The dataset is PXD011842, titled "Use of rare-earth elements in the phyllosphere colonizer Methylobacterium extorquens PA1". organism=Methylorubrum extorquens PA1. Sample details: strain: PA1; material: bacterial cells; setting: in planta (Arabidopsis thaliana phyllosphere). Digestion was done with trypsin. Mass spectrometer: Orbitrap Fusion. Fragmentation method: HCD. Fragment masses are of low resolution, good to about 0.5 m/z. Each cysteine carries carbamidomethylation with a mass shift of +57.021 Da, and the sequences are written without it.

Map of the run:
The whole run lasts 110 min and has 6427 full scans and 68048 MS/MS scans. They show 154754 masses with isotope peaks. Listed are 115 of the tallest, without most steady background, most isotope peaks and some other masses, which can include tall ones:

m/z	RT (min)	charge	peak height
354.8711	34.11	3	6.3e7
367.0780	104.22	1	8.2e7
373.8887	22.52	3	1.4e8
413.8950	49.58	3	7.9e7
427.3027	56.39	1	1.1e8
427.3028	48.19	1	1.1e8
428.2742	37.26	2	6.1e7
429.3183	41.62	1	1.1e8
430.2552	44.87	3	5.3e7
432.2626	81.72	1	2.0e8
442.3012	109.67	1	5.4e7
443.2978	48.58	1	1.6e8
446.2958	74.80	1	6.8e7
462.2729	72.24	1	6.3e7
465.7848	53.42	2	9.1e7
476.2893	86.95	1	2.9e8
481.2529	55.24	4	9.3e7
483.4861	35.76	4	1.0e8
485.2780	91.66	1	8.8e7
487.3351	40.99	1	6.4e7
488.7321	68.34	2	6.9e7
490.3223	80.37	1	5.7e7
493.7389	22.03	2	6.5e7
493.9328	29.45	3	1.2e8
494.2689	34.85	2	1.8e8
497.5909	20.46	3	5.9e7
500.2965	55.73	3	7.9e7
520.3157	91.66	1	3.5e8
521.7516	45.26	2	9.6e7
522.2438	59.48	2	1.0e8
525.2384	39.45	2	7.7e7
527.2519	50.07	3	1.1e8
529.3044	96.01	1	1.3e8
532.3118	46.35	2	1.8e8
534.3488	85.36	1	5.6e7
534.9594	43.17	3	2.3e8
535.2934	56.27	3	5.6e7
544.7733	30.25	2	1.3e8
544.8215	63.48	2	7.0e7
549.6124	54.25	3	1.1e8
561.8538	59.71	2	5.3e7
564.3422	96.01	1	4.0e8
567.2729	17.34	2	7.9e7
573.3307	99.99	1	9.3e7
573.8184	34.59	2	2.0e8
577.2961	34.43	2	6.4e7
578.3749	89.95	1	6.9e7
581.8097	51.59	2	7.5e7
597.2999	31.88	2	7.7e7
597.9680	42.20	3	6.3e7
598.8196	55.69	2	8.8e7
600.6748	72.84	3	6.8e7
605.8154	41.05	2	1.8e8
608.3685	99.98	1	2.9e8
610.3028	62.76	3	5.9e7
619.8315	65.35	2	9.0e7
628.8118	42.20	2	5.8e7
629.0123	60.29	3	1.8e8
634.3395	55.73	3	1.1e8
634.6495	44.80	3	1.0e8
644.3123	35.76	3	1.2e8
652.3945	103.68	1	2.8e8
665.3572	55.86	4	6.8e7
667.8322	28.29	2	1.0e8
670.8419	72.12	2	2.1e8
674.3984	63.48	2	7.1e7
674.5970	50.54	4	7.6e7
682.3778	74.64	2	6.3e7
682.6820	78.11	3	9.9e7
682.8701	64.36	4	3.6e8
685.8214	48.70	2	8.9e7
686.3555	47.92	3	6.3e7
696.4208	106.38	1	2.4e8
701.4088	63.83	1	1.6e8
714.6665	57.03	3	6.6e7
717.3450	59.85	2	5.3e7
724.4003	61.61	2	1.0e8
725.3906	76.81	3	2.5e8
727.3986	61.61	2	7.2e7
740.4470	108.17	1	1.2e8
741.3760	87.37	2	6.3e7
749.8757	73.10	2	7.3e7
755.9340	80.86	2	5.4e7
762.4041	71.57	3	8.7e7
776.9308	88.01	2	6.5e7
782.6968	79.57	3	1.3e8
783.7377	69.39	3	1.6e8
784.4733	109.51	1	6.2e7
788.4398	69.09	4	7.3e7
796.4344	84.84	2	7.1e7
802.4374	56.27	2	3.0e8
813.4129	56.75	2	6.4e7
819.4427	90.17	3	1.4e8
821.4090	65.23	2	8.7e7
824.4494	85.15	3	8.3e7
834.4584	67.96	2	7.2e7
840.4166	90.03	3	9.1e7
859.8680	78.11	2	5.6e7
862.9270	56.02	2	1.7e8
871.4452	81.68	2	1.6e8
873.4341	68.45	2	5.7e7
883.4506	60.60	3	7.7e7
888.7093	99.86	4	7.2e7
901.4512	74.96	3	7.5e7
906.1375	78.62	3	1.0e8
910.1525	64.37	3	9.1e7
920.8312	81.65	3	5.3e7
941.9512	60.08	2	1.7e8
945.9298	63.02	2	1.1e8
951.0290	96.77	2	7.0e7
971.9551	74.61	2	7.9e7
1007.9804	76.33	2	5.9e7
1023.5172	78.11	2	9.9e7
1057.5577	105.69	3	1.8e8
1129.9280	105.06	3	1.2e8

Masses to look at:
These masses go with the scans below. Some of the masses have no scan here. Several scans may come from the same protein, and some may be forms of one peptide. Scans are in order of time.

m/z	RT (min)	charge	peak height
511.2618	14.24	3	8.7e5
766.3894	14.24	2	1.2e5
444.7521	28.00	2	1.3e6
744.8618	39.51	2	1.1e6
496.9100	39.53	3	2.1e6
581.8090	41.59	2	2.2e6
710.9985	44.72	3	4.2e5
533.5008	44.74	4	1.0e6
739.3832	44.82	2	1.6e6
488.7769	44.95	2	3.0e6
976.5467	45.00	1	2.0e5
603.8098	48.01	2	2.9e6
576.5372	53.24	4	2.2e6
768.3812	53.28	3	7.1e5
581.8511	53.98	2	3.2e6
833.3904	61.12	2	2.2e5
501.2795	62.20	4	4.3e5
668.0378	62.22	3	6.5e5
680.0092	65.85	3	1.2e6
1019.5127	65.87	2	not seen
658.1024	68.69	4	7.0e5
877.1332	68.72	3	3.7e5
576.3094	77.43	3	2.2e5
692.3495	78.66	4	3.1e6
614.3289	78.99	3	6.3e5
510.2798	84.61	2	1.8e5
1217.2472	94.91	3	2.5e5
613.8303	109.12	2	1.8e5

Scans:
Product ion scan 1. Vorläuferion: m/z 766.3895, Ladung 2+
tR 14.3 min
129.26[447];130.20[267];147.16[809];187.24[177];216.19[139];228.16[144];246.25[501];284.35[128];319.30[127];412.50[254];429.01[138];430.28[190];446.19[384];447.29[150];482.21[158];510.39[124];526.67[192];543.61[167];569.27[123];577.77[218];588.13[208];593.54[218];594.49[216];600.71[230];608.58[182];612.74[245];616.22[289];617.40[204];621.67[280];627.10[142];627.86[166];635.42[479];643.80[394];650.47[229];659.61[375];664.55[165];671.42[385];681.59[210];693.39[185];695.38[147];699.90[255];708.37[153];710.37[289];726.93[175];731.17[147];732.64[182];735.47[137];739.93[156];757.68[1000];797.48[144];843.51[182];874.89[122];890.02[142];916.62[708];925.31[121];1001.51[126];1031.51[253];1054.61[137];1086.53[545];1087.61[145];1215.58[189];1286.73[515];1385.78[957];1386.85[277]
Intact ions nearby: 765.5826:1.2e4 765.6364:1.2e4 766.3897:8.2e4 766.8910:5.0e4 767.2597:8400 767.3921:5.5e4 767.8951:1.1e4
Assigned peaks: 129.26 y1-H2O; 147.16 y1; 187.24 a2; 228.16 y2-H2O; 246.25 y2; 284.35 b3-H2O; 430.28 b4; 446.19 y4; 447.29 y4 M+1; 616.22 b6; 643.80 b12++; 659.61 y12++; 671.42 y6-H2O; 757.68 prec-H2O++; 843.51 b8; 916.62 y8; 1031.51 y9; 1086.53 b10; 1087.61 b10 M+1; 1215.58 b11; 1286.73 b12; 1385.78 b13; 1386.85 b13 M+1
Match: LTSQADARQDEAVK
ID confidence: high, 99%

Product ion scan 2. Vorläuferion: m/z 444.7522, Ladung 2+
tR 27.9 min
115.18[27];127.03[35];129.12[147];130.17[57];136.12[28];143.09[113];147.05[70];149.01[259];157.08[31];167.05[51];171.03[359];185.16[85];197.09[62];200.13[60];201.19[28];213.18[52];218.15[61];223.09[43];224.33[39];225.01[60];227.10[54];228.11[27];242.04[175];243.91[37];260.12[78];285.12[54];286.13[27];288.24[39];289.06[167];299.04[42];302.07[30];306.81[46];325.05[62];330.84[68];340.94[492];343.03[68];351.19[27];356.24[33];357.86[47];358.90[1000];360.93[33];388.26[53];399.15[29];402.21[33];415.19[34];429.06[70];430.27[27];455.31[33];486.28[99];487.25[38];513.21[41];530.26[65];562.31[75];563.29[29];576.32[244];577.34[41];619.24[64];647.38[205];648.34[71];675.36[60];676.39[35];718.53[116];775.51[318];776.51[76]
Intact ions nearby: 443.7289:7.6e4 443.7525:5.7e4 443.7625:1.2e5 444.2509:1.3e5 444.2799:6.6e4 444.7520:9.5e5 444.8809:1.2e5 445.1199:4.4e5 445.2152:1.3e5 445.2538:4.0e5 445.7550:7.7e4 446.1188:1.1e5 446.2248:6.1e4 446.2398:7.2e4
Assigned peaks: 129.12 y1-H2O; 143.09 a2; 147.05 y1; 171.03 b2; 200.13 y2-H2O; 218.15 y2; 242.04 b3; 285.12 a4; 289.06 y3; 388.26 y4; 576.32 y6; 577.34 y6 M+1; 647.38 y7; 648.34 y7 M+1; 718.53 y8; 775.51 y9; 776.51 y9 M+1
Match: LGAAMGVAAK
ID confidence: high, 99%

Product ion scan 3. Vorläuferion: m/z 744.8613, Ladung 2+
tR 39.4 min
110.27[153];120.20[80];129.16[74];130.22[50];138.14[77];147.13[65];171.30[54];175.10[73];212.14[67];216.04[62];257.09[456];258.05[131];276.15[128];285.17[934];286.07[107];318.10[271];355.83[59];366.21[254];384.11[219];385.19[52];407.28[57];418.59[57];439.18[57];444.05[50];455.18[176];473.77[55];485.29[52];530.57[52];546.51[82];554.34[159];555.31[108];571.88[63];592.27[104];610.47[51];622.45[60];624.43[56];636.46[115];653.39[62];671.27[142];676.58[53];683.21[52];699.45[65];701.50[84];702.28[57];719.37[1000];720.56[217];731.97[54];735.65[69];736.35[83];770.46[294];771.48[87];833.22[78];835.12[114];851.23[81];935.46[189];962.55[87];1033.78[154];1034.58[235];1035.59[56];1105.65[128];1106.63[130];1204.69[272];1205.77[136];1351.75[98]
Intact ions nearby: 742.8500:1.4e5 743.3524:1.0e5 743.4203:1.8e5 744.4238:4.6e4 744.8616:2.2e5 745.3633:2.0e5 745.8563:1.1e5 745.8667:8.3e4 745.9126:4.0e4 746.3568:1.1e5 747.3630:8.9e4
Assigned peaks: 120.20 imm(F); 129.16 y1-H2O; 147.13 y1; 257.09 a2; 276.15 y2; 285.17 b2; 366.21 b3-H2O; 384.11 b3; 385.19 b3 M+1; 407.28 y3; 455.18 b4; 554.34 b5; 622.45 y6; 676.58 y13++; 719.37 y7; 720.56 y7 M+1; 770.46 b7; 771.48 b7 M+1; 935.46 y9; 1034.58 y10; 1035.59 y10 M+1; 1105.65 y11; 1204.69 y12; 1205.77 y12 M+1; 1351.75 y13
Match: HFVAVTDPGSAMEK
ID confidence: high, 99%

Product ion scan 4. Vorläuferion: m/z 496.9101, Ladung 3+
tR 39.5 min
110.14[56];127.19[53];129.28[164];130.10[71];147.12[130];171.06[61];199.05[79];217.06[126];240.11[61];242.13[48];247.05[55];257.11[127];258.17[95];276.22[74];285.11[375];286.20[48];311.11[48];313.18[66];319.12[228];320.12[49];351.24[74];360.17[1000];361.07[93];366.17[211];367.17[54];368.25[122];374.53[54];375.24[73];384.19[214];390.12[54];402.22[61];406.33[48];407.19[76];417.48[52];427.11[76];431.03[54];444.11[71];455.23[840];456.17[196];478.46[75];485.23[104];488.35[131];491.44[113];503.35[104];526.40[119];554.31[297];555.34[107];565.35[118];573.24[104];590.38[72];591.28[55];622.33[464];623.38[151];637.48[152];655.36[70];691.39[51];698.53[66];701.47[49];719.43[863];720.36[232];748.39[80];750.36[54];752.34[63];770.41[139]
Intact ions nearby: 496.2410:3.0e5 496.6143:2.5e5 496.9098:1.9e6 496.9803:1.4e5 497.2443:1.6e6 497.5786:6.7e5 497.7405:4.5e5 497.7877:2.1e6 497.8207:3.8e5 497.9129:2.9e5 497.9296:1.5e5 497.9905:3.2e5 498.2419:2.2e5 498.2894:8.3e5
The same neutral mass as scan 3, at another charge and at about the same time. The peaks in common include scan 3's b4, b5, b7, y1, y2, y3, y6 and y7.
Assigned peaks: 147.12 y1; 257.11 a2; 276.22 y2; 285.11 b2; 360.17 y7++; 366.17 b3-H2O; 367.17 b3-H2O M+1; 384.19 b3; 407.19 y3; 455.23 b4; 456.17 b4 M+1; 554.31 b5; 555.34 b5 M+1; 565.35 y5; 622.33 y6; 623.38 y6 M+1; 655.36 b6; 719.43 y7; 720.36 y7 M+1; 752.34 b7-H2O; 770.41 b7
Match: HFVAVTDPGSAMEK
ID confidence: high, 99%

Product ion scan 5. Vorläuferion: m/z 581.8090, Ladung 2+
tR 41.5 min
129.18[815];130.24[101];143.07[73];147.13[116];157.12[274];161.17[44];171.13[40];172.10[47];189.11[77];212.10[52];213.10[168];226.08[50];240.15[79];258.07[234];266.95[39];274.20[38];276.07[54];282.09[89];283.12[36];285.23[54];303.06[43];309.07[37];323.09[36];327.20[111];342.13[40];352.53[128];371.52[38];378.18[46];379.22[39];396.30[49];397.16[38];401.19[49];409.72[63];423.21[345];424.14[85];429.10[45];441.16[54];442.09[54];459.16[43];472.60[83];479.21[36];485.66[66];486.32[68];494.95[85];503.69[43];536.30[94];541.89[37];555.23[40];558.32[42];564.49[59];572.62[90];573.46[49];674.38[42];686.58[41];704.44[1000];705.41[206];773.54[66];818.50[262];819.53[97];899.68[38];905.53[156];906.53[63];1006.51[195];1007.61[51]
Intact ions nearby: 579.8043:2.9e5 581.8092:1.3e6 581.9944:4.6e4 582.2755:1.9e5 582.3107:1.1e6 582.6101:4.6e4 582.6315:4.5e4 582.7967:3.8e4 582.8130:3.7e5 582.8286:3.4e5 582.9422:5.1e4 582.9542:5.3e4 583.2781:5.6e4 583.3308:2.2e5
Assigned peaks: 129.18 a2; 147.13 y1; 157.12 b2; 240.15 b3-H2O; 258.07 b3; 276.07 y2; 327.20 b4-H2O; 409.72 y7++; 423.21 y3; 424.14 y3 M+1; 441.16 b5-H2O; 459.16 b5; 494.95 y9-H2O++; 536.30 y4; 572.62 prec-H2O++; 704.44 y6; 705.41 y6 M+1; 818.50 y7; 819.53 y7 M+1; 905.53 y8; 906.53 y8 M+1; 1006.51 y9; 1007.61 y9 M+1
Match: GVTSNPAIFEK
ID confidence: high, 99%

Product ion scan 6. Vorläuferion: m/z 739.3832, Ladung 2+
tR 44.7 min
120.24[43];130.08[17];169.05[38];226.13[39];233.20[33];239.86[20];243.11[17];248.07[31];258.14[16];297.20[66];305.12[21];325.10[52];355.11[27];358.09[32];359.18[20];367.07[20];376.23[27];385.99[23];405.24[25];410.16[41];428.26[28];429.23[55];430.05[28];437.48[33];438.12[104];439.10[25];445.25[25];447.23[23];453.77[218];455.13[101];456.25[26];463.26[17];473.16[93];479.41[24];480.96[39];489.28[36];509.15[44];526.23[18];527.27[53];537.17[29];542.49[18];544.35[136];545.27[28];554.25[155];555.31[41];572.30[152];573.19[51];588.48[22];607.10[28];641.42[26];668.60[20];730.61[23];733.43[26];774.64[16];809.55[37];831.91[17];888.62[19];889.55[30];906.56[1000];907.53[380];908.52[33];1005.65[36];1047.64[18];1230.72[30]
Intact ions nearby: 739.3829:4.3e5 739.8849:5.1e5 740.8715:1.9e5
Assigned peaks: 248.07 b2; 305.12 b3; 405.24 y8++; 428.26 y4; 445.25 a5; 453.77 y9++; 455.13 b5-H2O; 473.16 b5; 544.35 a6; 554.25 b6-H2O; 572.30 b6; 573.19 b6 M+1; 641.42 y6; 730.61 prec-H2O++; 809.55 y8; 889.55 y9-NH3; 906.56 y9; 907.53 y9 M+1; 1005.65 y10; 1230.72 y13
Match: SCGPAVPPAVNPGVR
ID confidence: high, 99%

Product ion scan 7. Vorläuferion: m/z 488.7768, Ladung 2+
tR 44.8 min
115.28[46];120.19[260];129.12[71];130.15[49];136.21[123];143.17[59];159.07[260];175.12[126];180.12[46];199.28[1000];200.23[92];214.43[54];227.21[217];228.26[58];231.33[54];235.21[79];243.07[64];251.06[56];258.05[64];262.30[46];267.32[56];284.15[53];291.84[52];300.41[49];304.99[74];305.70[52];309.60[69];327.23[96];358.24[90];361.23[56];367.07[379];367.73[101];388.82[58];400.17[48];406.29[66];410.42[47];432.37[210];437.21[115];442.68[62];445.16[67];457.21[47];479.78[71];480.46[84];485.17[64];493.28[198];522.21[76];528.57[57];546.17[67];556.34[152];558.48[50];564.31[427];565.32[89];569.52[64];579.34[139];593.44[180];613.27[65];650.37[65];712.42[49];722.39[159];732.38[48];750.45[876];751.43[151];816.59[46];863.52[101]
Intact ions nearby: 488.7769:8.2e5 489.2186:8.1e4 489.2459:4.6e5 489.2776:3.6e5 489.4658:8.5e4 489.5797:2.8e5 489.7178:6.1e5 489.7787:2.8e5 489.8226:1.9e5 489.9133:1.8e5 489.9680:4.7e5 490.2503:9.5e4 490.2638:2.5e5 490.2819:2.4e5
Assigned peaks: 129.12 y1-H2O; 159.07 imm(W); 199.28 a2; 227.21 b2; 406.29 y4; 432.37 y8++; 479.78 prec-H2O++; 493.28 y5; 564.31 y6; 565.32 y6 M+1; 732.38 y7-H2O; 750.45 y7; 751.43 y7 M+1; 863.52 y8
Match: LLWASTGTK
ID confidence: high, 99%

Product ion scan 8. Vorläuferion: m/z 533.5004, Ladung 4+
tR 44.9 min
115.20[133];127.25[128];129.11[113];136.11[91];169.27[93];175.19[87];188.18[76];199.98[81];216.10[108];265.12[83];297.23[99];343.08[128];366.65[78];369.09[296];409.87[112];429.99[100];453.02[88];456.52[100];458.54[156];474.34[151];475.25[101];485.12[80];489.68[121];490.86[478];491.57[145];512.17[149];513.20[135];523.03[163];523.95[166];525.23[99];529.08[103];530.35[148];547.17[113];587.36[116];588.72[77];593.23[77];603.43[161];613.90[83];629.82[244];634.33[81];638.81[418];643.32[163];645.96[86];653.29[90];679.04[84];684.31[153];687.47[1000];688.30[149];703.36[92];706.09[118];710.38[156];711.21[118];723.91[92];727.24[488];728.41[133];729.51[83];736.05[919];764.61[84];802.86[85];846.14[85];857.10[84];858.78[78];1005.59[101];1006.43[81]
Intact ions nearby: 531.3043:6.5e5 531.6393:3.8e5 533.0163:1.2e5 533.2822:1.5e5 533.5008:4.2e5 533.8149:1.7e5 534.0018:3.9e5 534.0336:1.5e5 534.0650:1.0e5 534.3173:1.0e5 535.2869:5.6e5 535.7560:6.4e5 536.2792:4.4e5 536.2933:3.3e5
Assigned peaks: 175.19 y1; 188.18 a2; 216.10 b2; 297.23 b3-H2O; 369.09 y3 or y9+++; 490.86 y13+++; 512.17 b5-H2O; 530.35 b5; 603.43 y10++; 638.81 y11++; 643.32 b6-H2O; 687.47 y12++; 727.24 y13-H2O++ or y13-NH3++; 736.05 y13++
Match: NTVNTMPPATMDAFRDHGR
ID confidence: high, 99%

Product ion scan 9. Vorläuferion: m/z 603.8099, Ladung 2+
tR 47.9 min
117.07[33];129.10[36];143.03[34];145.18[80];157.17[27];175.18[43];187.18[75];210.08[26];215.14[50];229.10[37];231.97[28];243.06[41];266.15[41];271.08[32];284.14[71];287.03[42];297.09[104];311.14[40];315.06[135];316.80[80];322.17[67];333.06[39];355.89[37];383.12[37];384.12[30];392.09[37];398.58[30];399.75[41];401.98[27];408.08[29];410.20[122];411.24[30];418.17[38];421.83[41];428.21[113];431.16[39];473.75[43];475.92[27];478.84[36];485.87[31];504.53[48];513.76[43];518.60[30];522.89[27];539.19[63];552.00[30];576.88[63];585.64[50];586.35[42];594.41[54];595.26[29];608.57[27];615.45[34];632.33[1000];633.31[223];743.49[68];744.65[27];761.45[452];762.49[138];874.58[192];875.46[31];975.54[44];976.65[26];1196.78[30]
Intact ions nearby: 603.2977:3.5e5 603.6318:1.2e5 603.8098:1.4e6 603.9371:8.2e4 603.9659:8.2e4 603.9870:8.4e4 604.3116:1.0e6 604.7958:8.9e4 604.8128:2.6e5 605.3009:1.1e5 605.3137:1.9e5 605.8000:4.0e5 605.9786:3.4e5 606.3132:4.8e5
Assigned peaks: 117.07 a2; 145.18 b2; 157.17 y1-H2O; 175.18 y1; 315.06 b4-H2O; 316.80 y5++; 322.17 y2; 428.21 b5-H2O; 615.45 y5-NH3; 632.33 y5; 633.31 y5 M+1; 743.49 y6-H2O; 744.65 y6-H2O M+1; 761.45 y6; 762.49 y6 M+1; 874.58 y7; 875.46 y7 M+1; 975.54 y8; 976.65 y8 M+1
Match: SGSTLEPNVFR
ID confidence: high, 99%

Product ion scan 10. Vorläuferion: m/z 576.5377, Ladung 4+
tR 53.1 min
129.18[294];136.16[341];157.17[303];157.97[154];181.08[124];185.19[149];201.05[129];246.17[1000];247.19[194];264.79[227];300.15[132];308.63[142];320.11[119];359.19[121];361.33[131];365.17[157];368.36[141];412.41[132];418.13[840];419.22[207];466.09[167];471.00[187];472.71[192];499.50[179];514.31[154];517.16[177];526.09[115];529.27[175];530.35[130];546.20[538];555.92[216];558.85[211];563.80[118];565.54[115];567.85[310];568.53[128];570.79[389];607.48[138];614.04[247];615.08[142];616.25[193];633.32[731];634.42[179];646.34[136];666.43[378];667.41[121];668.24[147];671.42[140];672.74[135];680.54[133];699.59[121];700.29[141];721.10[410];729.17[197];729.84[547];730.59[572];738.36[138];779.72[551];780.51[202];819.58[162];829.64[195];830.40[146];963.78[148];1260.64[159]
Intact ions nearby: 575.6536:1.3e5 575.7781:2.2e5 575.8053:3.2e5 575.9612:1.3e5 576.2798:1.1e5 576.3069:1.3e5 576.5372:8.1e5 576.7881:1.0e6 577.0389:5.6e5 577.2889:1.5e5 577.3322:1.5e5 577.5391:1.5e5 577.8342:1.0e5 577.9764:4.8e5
Assigned peaks: 136.16 imm(Y); 157.17 a2 or y1-H2O; 181.08 y3++ or b4-H2O++; 185.19 b2; 246.17 y2; 361.33 y3; 418.13 y4; 419.22 y4 M+1; 466.09 b5; 472.71 b9++; 529.27 y5-NH3; 546.20 y5; 616.25 y6-NH3; 633.32 y6; 634.42 y6 M+1; 666.43 b7; 667.41 b7 M+1; 680.54 y13++; 721.10 b14-H2O++; 729.84 b14++; 738.36 y14++; 779.72 b15++; 819.58 y15++
Match: AIGHSAEYDDSLKAVLSQGDAR
ID confidence: high, 99%

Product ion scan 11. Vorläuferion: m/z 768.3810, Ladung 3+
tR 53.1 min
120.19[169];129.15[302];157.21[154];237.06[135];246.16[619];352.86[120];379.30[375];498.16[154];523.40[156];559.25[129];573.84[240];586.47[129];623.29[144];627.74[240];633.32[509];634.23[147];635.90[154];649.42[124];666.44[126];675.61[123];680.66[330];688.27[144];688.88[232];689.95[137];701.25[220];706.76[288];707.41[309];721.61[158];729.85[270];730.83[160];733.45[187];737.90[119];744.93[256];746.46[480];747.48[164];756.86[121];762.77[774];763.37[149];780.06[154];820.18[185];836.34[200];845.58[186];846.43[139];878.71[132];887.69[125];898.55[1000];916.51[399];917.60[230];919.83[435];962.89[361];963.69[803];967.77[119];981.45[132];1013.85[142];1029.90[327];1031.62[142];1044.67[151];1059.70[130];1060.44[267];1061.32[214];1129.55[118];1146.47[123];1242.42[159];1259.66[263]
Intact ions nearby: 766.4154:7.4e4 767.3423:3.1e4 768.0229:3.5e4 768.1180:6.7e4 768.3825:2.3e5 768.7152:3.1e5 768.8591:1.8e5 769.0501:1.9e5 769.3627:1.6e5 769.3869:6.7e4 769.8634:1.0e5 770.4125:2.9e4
Same neutral mass as scan 10, in a different charge state and at about the same time. Shared peaks include that scan's b7, b14++, y2, y6, y13++ and y14++.
Assigned peaks: 157.21 a2; 246.16 y2; 379.30 b4; 573.84 b11++; 633.32 y6; 634.23 y6 M+1; 666.44 b7; 680.66 y13++; 688.27 y19+++; 707.41 y20+++; 729.85 b14++; 737.90 y14++; 744.93 y21+++; 746.46 y7; 747.48 y7 M+1; 762.77 prec-H2O+++; 845.58 y8; 898.55 y9-H2O; 916.51 y9; 917.60 y9 M+1; 919.83 y17++; 962.89 y18++; 1029.90 b20++; 1031.62 y19++; 1044.67 y10; 1146.47 b11; 1259.66 b12
Match: AIGHSAEYDDSLKAVLSQGDAR
ID confidence: high, 99%

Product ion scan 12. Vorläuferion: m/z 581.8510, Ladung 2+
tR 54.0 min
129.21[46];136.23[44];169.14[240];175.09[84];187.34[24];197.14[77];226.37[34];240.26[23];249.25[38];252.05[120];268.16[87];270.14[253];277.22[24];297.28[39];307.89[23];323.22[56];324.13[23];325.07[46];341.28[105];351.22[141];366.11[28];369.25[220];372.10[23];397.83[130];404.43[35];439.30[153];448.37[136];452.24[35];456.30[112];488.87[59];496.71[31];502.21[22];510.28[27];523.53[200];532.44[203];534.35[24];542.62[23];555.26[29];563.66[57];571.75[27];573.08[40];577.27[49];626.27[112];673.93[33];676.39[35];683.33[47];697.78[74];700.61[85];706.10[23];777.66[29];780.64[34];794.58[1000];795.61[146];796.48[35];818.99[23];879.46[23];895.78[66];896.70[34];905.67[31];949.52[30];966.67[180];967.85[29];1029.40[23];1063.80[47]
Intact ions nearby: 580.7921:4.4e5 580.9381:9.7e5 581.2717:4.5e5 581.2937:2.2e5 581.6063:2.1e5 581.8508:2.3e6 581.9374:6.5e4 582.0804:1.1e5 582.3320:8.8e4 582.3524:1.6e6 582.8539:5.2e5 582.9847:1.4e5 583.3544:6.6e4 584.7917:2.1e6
Assigned peaks: 169.14 a2; 175.09 y1; 197.14 b2; 240.26 a3; 268.16 b3; 270.14 y2-H2O; 341.28 a4 or y3-H2O; 351.22 b4-H2O; 369.25 b4; 397.83 y8++; 439.30 y4-NH3 or y9-H2O++; 448.37 b5-H2O or y9++; 456.30 y4; 523.53 y11-H2O++; 532.44 y11++; 626.27 y6; 794.58 y8; 795.61 y8 M+1; 949.52 y10-NH3; 966.67 y10; 967.85 y10 M+1
Match: VPATPAGLPAIR
ID confidence: high, 99%

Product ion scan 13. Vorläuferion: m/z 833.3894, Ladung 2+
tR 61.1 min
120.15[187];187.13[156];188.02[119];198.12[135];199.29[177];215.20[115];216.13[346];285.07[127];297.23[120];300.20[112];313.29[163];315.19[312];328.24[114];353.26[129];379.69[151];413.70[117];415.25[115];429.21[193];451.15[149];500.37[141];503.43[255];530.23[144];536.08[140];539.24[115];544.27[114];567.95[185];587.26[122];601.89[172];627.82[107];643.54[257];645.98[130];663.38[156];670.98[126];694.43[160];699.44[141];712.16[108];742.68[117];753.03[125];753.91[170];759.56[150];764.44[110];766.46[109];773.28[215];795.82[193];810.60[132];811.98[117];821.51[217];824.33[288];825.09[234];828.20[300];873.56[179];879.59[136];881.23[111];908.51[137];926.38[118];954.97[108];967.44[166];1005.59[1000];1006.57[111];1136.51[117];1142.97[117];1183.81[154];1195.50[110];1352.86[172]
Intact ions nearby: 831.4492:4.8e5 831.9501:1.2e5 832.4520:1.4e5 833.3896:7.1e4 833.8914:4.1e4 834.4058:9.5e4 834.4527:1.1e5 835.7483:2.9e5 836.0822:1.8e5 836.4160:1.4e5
Against scan 8, the neutral mass is about 465.21 Da lighter. Shared peaks include that scan's b2 and b5. Shifted by that mass, divided by the ion's charge: scan 8's y13++ to 503.43 (y9++ here).
Assigned peaks: 120.15 imm(F); 198.12 b2-H2O; 216.13 b2; 297.23 b3-H2O; 315.19 b3; 429.21 b4; 503.43 y9++; 530.23 b5; 824.33 prec-H2O++; 908.51 y8; 926.38 b9; 1005.59 y9; 1006.57 y9 M+1; 1136.51 y10
Match: NTVNTMPPATMDAFR
ID confidence: high, 99%

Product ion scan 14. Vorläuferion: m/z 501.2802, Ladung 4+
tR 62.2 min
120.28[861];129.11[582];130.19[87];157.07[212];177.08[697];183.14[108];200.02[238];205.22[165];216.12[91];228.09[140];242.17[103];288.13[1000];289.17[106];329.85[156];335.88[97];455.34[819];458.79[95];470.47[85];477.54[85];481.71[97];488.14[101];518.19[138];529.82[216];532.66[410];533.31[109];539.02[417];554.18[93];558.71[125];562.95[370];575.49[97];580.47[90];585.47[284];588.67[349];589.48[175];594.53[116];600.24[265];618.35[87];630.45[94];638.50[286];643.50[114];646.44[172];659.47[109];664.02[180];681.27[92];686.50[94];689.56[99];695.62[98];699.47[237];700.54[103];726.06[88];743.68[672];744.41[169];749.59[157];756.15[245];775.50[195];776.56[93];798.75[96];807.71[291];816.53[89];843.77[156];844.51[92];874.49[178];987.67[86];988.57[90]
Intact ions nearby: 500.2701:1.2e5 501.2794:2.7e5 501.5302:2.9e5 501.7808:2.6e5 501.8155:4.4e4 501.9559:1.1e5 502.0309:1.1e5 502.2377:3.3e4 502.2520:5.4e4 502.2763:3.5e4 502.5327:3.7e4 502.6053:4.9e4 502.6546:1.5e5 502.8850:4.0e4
Assigned peaks: 120.28 imm(F); 177.08 a2; 205.22 b2; 288.13 y2; 518.19 y4; 529.82 y9++; 539.02 y14+++; 646.44 y5; 743.68 y13++; 775.50 y6; 776.56 y6 M+1; 807.71 y14++; 816.53 b8; 874.49 y7; 987.67 y8
Match: GFIAKGELQALVEKDDLR
ID confidence: high, 99%

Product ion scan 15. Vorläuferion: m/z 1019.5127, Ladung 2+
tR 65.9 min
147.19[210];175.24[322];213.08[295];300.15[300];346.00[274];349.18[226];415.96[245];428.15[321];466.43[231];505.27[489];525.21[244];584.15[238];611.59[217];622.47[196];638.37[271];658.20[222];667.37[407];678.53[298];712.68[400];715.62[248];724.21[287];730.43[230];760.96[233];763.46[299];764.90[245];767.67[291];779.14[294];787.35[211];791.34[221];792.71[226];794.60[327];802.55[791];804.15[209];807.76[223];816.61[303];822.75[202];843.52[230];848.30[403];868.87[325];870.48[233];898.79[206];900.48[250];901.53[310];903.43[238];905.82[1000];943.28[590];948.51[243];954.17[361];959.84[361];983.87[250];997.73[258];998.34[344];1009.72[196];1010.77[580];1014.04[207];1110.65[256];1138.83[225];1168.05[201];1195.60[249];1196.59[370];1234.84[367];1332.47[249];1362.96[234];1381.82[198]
Assigned peaks: 147.19 y1; 300.15 b3; 428.15 b4; 505.27 y5; 658.20 b6-H2O; 787.35 b7-NH3; 843.52 y8; 905.82 y16++; 1010.77 prec-H2O++; 1195.60 b10; 1234.84 y11
Match: LDAQTFKFDEPLQAATDK
ID confidence: fairly high, 95%

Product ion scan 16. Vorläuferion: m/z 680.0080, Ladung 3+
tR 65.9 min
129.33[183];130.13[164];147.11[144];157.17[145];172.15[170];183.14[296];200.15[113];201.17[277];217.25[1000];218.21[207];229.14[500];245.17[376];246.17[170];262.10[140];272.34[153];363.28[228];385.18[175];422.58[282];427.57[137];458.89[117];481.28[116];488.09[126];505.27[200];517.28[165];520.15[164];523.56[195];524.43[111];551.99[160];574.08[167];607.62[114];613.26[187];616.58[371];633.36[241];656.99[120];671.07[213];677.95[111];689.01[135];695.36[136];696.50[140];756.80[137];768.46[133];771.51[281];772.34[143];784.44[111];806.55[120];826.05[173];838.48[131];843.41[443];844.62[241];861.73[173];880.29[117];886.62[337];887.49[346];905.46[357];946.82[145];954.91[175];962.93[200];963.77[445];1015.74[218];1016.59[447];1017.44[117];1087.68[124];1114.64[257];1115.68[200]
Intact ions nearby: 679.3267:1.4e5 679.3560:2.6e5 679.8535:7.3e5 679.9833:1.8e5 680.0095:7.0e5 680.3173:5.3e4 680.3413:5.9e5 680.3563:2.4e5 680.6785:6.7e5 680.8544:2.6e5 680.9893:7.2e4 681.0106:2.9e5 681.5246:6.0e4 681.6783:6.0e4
The same neutral mass as scan 15, at another charge and at about the same time. The peaks in common include that scan's y1, y5, y8 and y16++.
Assigned peaks: 147.11 y1; 201.17 a2; 229.14 b2; 245.17 y2-NH3; 262.10 y2; 363.28 y3; 505.27 y5; 633.36 y6; 838.48 b15++; 843.41 y8; 905.46 y16++; 946.82 b17++; 962.93 y17++; 1087.68 y10
Match: LDAQTFKFDEPLQAATDK
ID confidence: high, 99%

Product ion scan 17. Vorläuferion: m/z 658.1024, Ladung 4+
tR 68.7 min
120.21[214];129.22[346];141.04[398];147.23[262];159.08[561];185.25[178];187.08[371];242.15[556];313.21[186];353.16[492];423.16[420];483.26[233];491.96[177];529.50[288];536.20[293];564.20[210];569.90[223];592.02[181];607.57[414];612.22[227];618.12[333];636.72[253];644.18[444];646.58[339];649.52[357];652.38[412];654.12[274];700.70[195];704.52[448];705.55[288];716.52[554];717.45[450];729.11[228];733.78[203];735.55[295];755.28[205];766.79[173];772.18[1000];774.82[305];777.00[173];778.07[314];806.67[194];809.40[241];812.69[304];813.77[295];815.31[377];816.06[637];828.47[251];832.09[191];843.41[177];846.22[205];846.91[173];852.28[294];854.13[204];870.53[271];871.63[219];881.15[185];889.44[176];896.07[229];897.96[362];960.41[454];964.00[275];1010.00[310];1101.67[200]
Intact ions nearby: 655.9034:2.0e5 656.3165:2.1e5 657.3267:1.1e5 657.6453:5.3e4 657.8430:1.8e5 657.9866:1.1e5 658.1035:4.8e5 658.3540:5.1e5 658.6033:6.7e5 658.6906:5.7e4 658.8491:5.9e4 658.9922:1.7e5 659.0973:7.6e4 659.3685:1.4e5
Compared with scan 5, this peptide measures about 1466.78 Da heavier. The peaks in common include that scan's y1, y3 and y6.
Assigned peaks: 120.21 imm(F); 129.22 y1-H2O; 147.23 y1; 159.08 a2; 187.08 b2; 423.16 y3; 607.57 y5; 612.22 b6; 704.52 y6; 716.52 y13++; 812.69 b15++; 815.31 y22+++; 854.13 b16-H2O++; 960.41 y17++; 1010.00 y18++; 1101.67 y20++
Match: GELQALVEKDDLRGVTSNPAIFEK
ID confidence: high, 99%

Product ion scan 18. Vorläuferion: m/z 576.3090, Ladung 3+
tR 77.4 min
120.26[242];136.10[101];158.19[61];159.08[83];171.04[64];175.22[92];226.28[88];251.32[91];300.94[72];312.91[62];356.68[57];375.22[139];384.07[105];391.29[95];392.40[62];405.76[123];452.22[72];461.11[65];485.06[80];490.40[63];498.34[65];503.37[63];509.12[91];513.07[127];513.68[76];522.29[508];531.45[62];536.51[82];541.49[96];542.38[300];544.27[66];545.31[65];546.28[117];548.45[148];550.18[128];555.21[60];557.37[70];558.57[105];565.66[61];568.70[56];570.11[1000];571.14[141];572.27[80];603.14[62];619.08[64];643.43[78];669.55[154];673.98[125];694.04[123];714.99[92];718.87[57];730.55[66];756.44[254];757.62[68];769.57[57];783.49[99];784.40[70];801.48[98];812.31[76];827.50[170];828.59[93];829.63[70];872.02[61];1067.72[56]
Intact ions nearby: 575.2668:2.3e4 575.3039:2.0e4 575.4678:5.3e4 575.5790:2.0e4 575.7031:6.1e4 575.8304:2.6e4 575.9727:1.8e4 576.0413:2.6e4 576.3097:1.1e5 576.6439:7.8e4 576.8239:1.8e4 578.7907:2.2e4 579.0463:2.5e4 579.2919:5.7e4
Assigned peaks: 120.26 imm(F); 158.19 y1-NH3; 175.22 y1; 375.22 y3; 498.34 y9-H2O++; 522.29 y4; 542.38 y10++; 544.27 b6; 570.11 prec-H2O+++; 643.43 b7; 669.55 y5; 756.44 y6; 757.62 y6 M+1; 801.48 b9; 827.50 y7; 828.59 y7 M+1
Match: GGDVSKVASVASFFISR
ID confidence: high, 99%

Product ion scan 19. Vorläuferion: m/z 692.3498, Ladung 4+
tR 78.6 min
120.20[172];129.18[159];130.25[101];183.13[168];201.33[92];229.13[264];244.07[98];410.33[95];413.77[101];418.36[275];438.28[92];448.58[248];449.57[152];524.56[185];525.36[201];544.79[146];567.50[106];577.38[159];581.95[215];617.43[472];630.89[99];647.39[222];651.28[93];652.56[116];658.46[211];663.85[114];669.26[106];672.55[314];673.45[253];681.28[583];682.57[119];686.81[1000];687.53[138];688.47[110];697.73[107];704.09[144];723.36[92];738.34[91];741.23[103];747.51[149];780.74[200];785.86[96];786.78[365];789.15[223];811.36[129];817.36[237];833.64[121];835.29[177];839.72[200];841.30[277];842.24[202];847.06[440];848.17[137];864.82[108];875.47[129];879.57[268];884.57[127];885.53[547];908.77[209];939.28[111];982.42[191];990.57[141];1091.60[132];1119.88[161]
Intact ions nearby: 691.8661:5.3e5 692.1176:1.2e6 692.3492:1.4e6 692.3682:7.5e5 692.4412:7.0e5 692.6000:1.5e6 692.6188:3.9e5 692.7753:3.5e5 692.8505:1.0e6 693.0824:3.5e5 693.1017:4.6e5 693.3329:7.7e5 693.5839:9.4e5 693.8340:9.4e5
Compared with scan 16, this peptide measures about 728.37 Da heavier. Recurring here: scan 16's b2. Moved by the same mass: that scan's y1 to 875.47 (y7 here), y2 to 990.57 (y8 here), y3 to 1091.60 (y9 here).
Assigned peaks: 120.20 imm(F); 229.13 b2; 438.28 y7++; 577.38 y4; 581.95 y10++; 617.43 y11++; 672.55 y12-H2O++; 681.28 y12++; 738.34 y13++; 747.51 y6; 780.74 y20+++; 786.78 y14++; 847.06 y22+++; 875.47 y7; 885.53 y23+++; 908.77 y16++; 982.42 y17++; 990.57 y8; 1091.60 y9; 1119.88 y19++
Match: LDAQTFKFDEPLQAATDKAVESWR
ID confidence: high, 99%

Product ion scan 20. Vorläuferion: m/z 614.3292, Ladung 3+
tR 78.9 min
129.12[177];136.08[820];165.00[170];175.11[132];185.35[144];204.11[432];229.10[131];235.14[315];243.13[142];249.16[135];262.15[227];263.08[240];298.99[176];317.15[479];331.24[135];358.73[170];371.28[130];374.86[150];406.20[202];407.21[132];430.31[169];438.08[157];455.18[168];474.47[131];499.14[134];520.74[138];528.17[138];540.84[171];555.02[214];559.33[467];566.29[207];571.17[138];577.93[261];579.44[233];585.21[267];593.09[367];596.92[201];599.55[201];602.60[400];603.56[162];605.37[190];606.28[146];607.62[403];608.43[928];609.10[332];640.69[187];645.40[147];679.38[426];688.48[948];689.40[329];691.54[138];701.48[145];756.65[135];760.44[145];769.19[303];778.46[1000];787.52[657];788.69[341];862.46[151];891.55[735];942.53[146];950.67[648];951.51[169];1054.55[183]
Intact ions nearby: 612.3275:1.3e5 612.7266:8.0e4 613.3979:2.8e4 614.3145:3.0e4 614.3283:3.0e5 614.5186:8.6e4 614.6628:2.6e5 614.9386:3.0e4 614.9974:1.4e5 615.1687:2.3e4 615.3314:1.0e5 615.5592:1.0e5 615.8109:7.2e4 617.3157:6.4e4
Assigned peaks: 136.08 imm(Y); 204.11 y2; 243.13 b2; 317.15 y3; 430.31 y4; 528.17 b9++; 559.33 y5; 608.43 prec-H2O+++; 679.38 b6; 688.48 y6; 689.40 y6 M+1; 760.44 b7-H2O; 778.46 b7; 787.52 y7; 788.69 y7 M+1; 891.55 b8; 950.67 y8; 951.51 y8 M+1; 1054.55 b9
Match: NKAYSDVLYVEELIGK
ID confidence: high, 99%

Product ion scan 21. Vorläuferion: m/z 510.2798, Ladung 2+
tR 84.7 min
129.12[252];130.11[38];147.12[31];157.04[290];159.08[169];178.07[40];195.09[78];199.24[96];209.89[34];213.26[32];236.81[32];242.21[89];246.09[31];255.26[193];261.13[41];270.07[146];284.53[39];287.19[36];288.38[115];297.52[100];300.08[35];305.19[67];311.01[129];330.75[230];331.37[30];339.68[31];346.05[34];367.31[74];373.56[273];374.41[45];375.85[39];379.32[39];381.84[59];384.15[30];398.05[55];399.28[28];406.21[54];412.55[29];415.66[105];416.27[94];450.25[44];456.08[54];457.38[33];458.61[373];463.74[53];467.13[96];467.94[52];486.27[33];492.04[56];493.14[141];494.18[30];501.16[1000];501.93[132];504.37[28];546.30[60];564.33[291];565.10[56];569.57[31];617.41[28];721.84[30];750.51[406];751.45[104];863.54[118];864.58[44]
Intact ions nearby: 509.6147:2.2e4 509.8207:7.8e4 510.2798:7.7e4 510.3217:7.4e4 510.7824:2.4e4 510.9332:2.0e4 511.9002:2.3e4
Compared with scan 7, the neutral mass is about 43.01 Da heavier. The peaks in common include scan 7's y4, y5, y6, y7 and y8. Moved by the same mass: scan 7's b2 to 270.07.
Assigned peaks: 129.12 a1 or y1-H2O; 147.12 y1; 157.04 b1; 159.08 imm(W); 242.21 a2; 270.07 b2; 287.19 y3-H2O; 305.19 y3; 406.21 y4; 493.14 y5; 494.18 y5 M+1; 501.16 prec-H2O++; 546.30 y6-H2O; 564.33 y6; 750.51 y7; 751.45 y7 M+1; 863.54 y8; 864.58 y8 M+1
Match: (carb)-LLWASTGTK
ID confidence: fairly high, 90%

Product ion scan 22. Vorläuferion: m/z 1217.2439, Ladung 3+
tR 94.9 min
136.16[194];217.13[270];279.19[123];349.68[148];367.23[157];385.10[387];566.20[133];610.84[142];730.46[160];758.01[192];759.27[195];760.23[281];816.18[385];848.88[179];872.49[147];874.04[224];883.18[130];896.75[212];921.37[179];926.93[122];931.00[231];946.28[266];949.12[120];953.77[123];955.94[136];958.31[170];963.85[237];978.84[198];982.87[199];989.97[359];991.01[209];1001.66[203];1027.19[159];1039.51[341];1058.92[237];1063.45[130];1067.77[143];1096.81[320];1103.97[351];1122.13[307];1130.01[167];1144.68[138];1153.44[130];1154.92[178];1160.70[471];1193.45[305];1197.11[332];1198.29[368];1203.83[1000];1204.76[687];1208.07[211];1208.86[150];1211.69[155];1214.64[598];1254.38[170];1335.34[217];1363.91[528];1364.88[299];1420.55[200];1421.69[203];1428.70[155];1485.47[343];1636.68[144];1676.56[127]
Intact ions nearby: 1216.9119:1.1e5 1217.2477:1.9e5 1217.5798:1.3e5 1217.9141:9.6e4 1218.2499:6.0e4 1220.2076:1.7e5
Assigned peaks: none made
Match: no confident match

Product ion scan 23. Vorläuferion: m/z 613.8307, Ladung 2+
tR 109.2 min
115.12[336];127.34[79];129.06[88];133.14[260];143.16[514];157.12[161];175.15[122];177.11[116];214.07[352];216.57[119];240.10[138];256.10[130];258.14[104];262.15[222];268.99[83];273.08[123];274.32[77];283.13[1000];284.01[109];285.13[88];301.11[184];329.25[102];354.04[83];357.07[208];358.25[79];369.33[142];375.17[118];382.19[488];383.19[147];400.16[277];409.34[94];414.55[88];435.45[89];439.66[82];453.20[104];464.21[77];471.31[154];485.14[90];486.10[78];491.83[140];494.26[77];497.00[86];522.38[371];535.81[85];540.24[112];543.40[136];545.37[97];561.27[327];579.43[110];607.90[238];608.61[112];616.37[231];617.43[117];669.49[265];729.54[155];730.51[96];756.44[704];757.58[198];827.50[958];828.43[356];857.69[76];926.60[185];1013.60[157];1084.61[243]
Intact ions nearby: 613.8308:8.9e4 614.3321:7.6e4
Relative to scan 18, the neutral mass is about 500.26 Da lighter. Recurring here: that scan's y1, y3, y4, y5, y6 and y7. Moved by the same mass: that scan's b7 to 143.16 (b1 here), b9 to 301.11 (b3 here).
Assigned peaks: 115.12 a1; 143.16 b1; 157.12 y1-H2O; 175.15 y1; 214.07 b2; 262.15 y2; 283.13 b3-H2O; 301.11 b3; 375.17 y3; 382.19 b4-H2O; 383.19 b4-H2O M+1; 400.16 b4; 414.55 y7++; 453.20 b5-H2O; 464.21 y8++; 471.31 b5; 522.38 y4; 540.24 b6-H2O; 669.49 y5; 756.44 y6; 757.58 y6 M+1; 827.50 y7; 828.43 y7 M+1; 926.60 y8; 1013.60 y9; 1084.61 y10
Match: (carb)-VASVASFFISR
ID confidence: fairly high, 90%

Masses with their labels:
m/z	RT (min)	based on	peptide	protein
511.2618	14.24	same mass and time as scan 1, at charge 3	LTSQADARQDEAVK	tal
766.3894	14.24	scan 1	LTSQADARQDEAVK	tal
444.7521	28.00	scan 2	LGAAMGVAAK	tal
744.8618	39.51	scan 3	HFVAVTDPGSAMEK	tal
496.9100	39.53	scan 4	HFVAVTDPGSAMEK	tal
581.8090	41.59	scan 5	GVTSNPAIFEK	tal
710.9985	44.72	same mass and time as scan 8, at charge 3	NTVNTMPPATMDAFRDHGR	tal
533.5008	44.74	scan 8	NTVNTMPPATMDAFRDHGR	tal
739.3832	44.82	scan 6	SCGPAVPPAVNPGVR	tal
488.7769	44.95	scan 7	LLWASTGTK	tal
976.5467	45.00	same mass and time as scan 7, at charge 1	LLWASTGTK	tal
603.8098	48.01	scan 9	SGSTLEPNVFR	tal
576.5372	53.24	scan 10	AIGHSAEYDDSLKAVLSQGDAR	tal
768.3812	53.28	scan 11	AIGHSAEYDDSLKAVLSQGDAR	tal
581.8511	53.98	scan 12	VPATPAGLPAIR	tal
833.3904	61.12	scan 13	NTVNTMPPATMDAFR	tal
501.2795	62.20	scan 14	GFIAKGELQALVEKDDLR	tal
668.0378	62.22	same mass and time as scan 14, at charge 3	GFIAKGELQALVEKDDLR	tal
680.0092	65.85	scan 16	LDAQTFKFDEPLQAATDK	tal
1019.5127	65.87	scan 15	LDAQTFKFDEPLQAATDK	tal
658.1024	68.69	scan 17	GELQALVEKDDLRGVTSNPAIFEK	tal
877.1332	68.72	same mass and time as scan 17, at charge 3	GELQALVEKDDLRGVTSNPAIFEK	tal
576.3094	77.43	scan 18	GGDVSKVASVASFFISR	tal
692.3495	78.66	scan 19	LDAQTFKFDEPLQAATDKAVESWR	tal
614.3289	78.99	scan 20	NKAYSDVLYVEELIGK	tal
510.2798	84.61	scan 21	(carb)-LLWASTGTK	tal
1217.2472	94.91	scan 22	unknown	-
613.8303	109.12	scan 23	(carb)-VASVASFFISR	tal

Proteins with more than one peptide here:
- Scans 1, 2, 3, 4, 5, 6, 7, 8, 9, 10, 11, 12, 13, 14, 15, 16, 17, 18, 19, 20, 21 and 23: 18 peptides of Transaldolase (tal, A0A2N9AJL0, Methylorubrum extorquens). These scans cover residues 23-73, 142-153, 191-207, 263-306, 370-393, 508-518, 537-550, 602-626 and 688-701 of its 941 residues.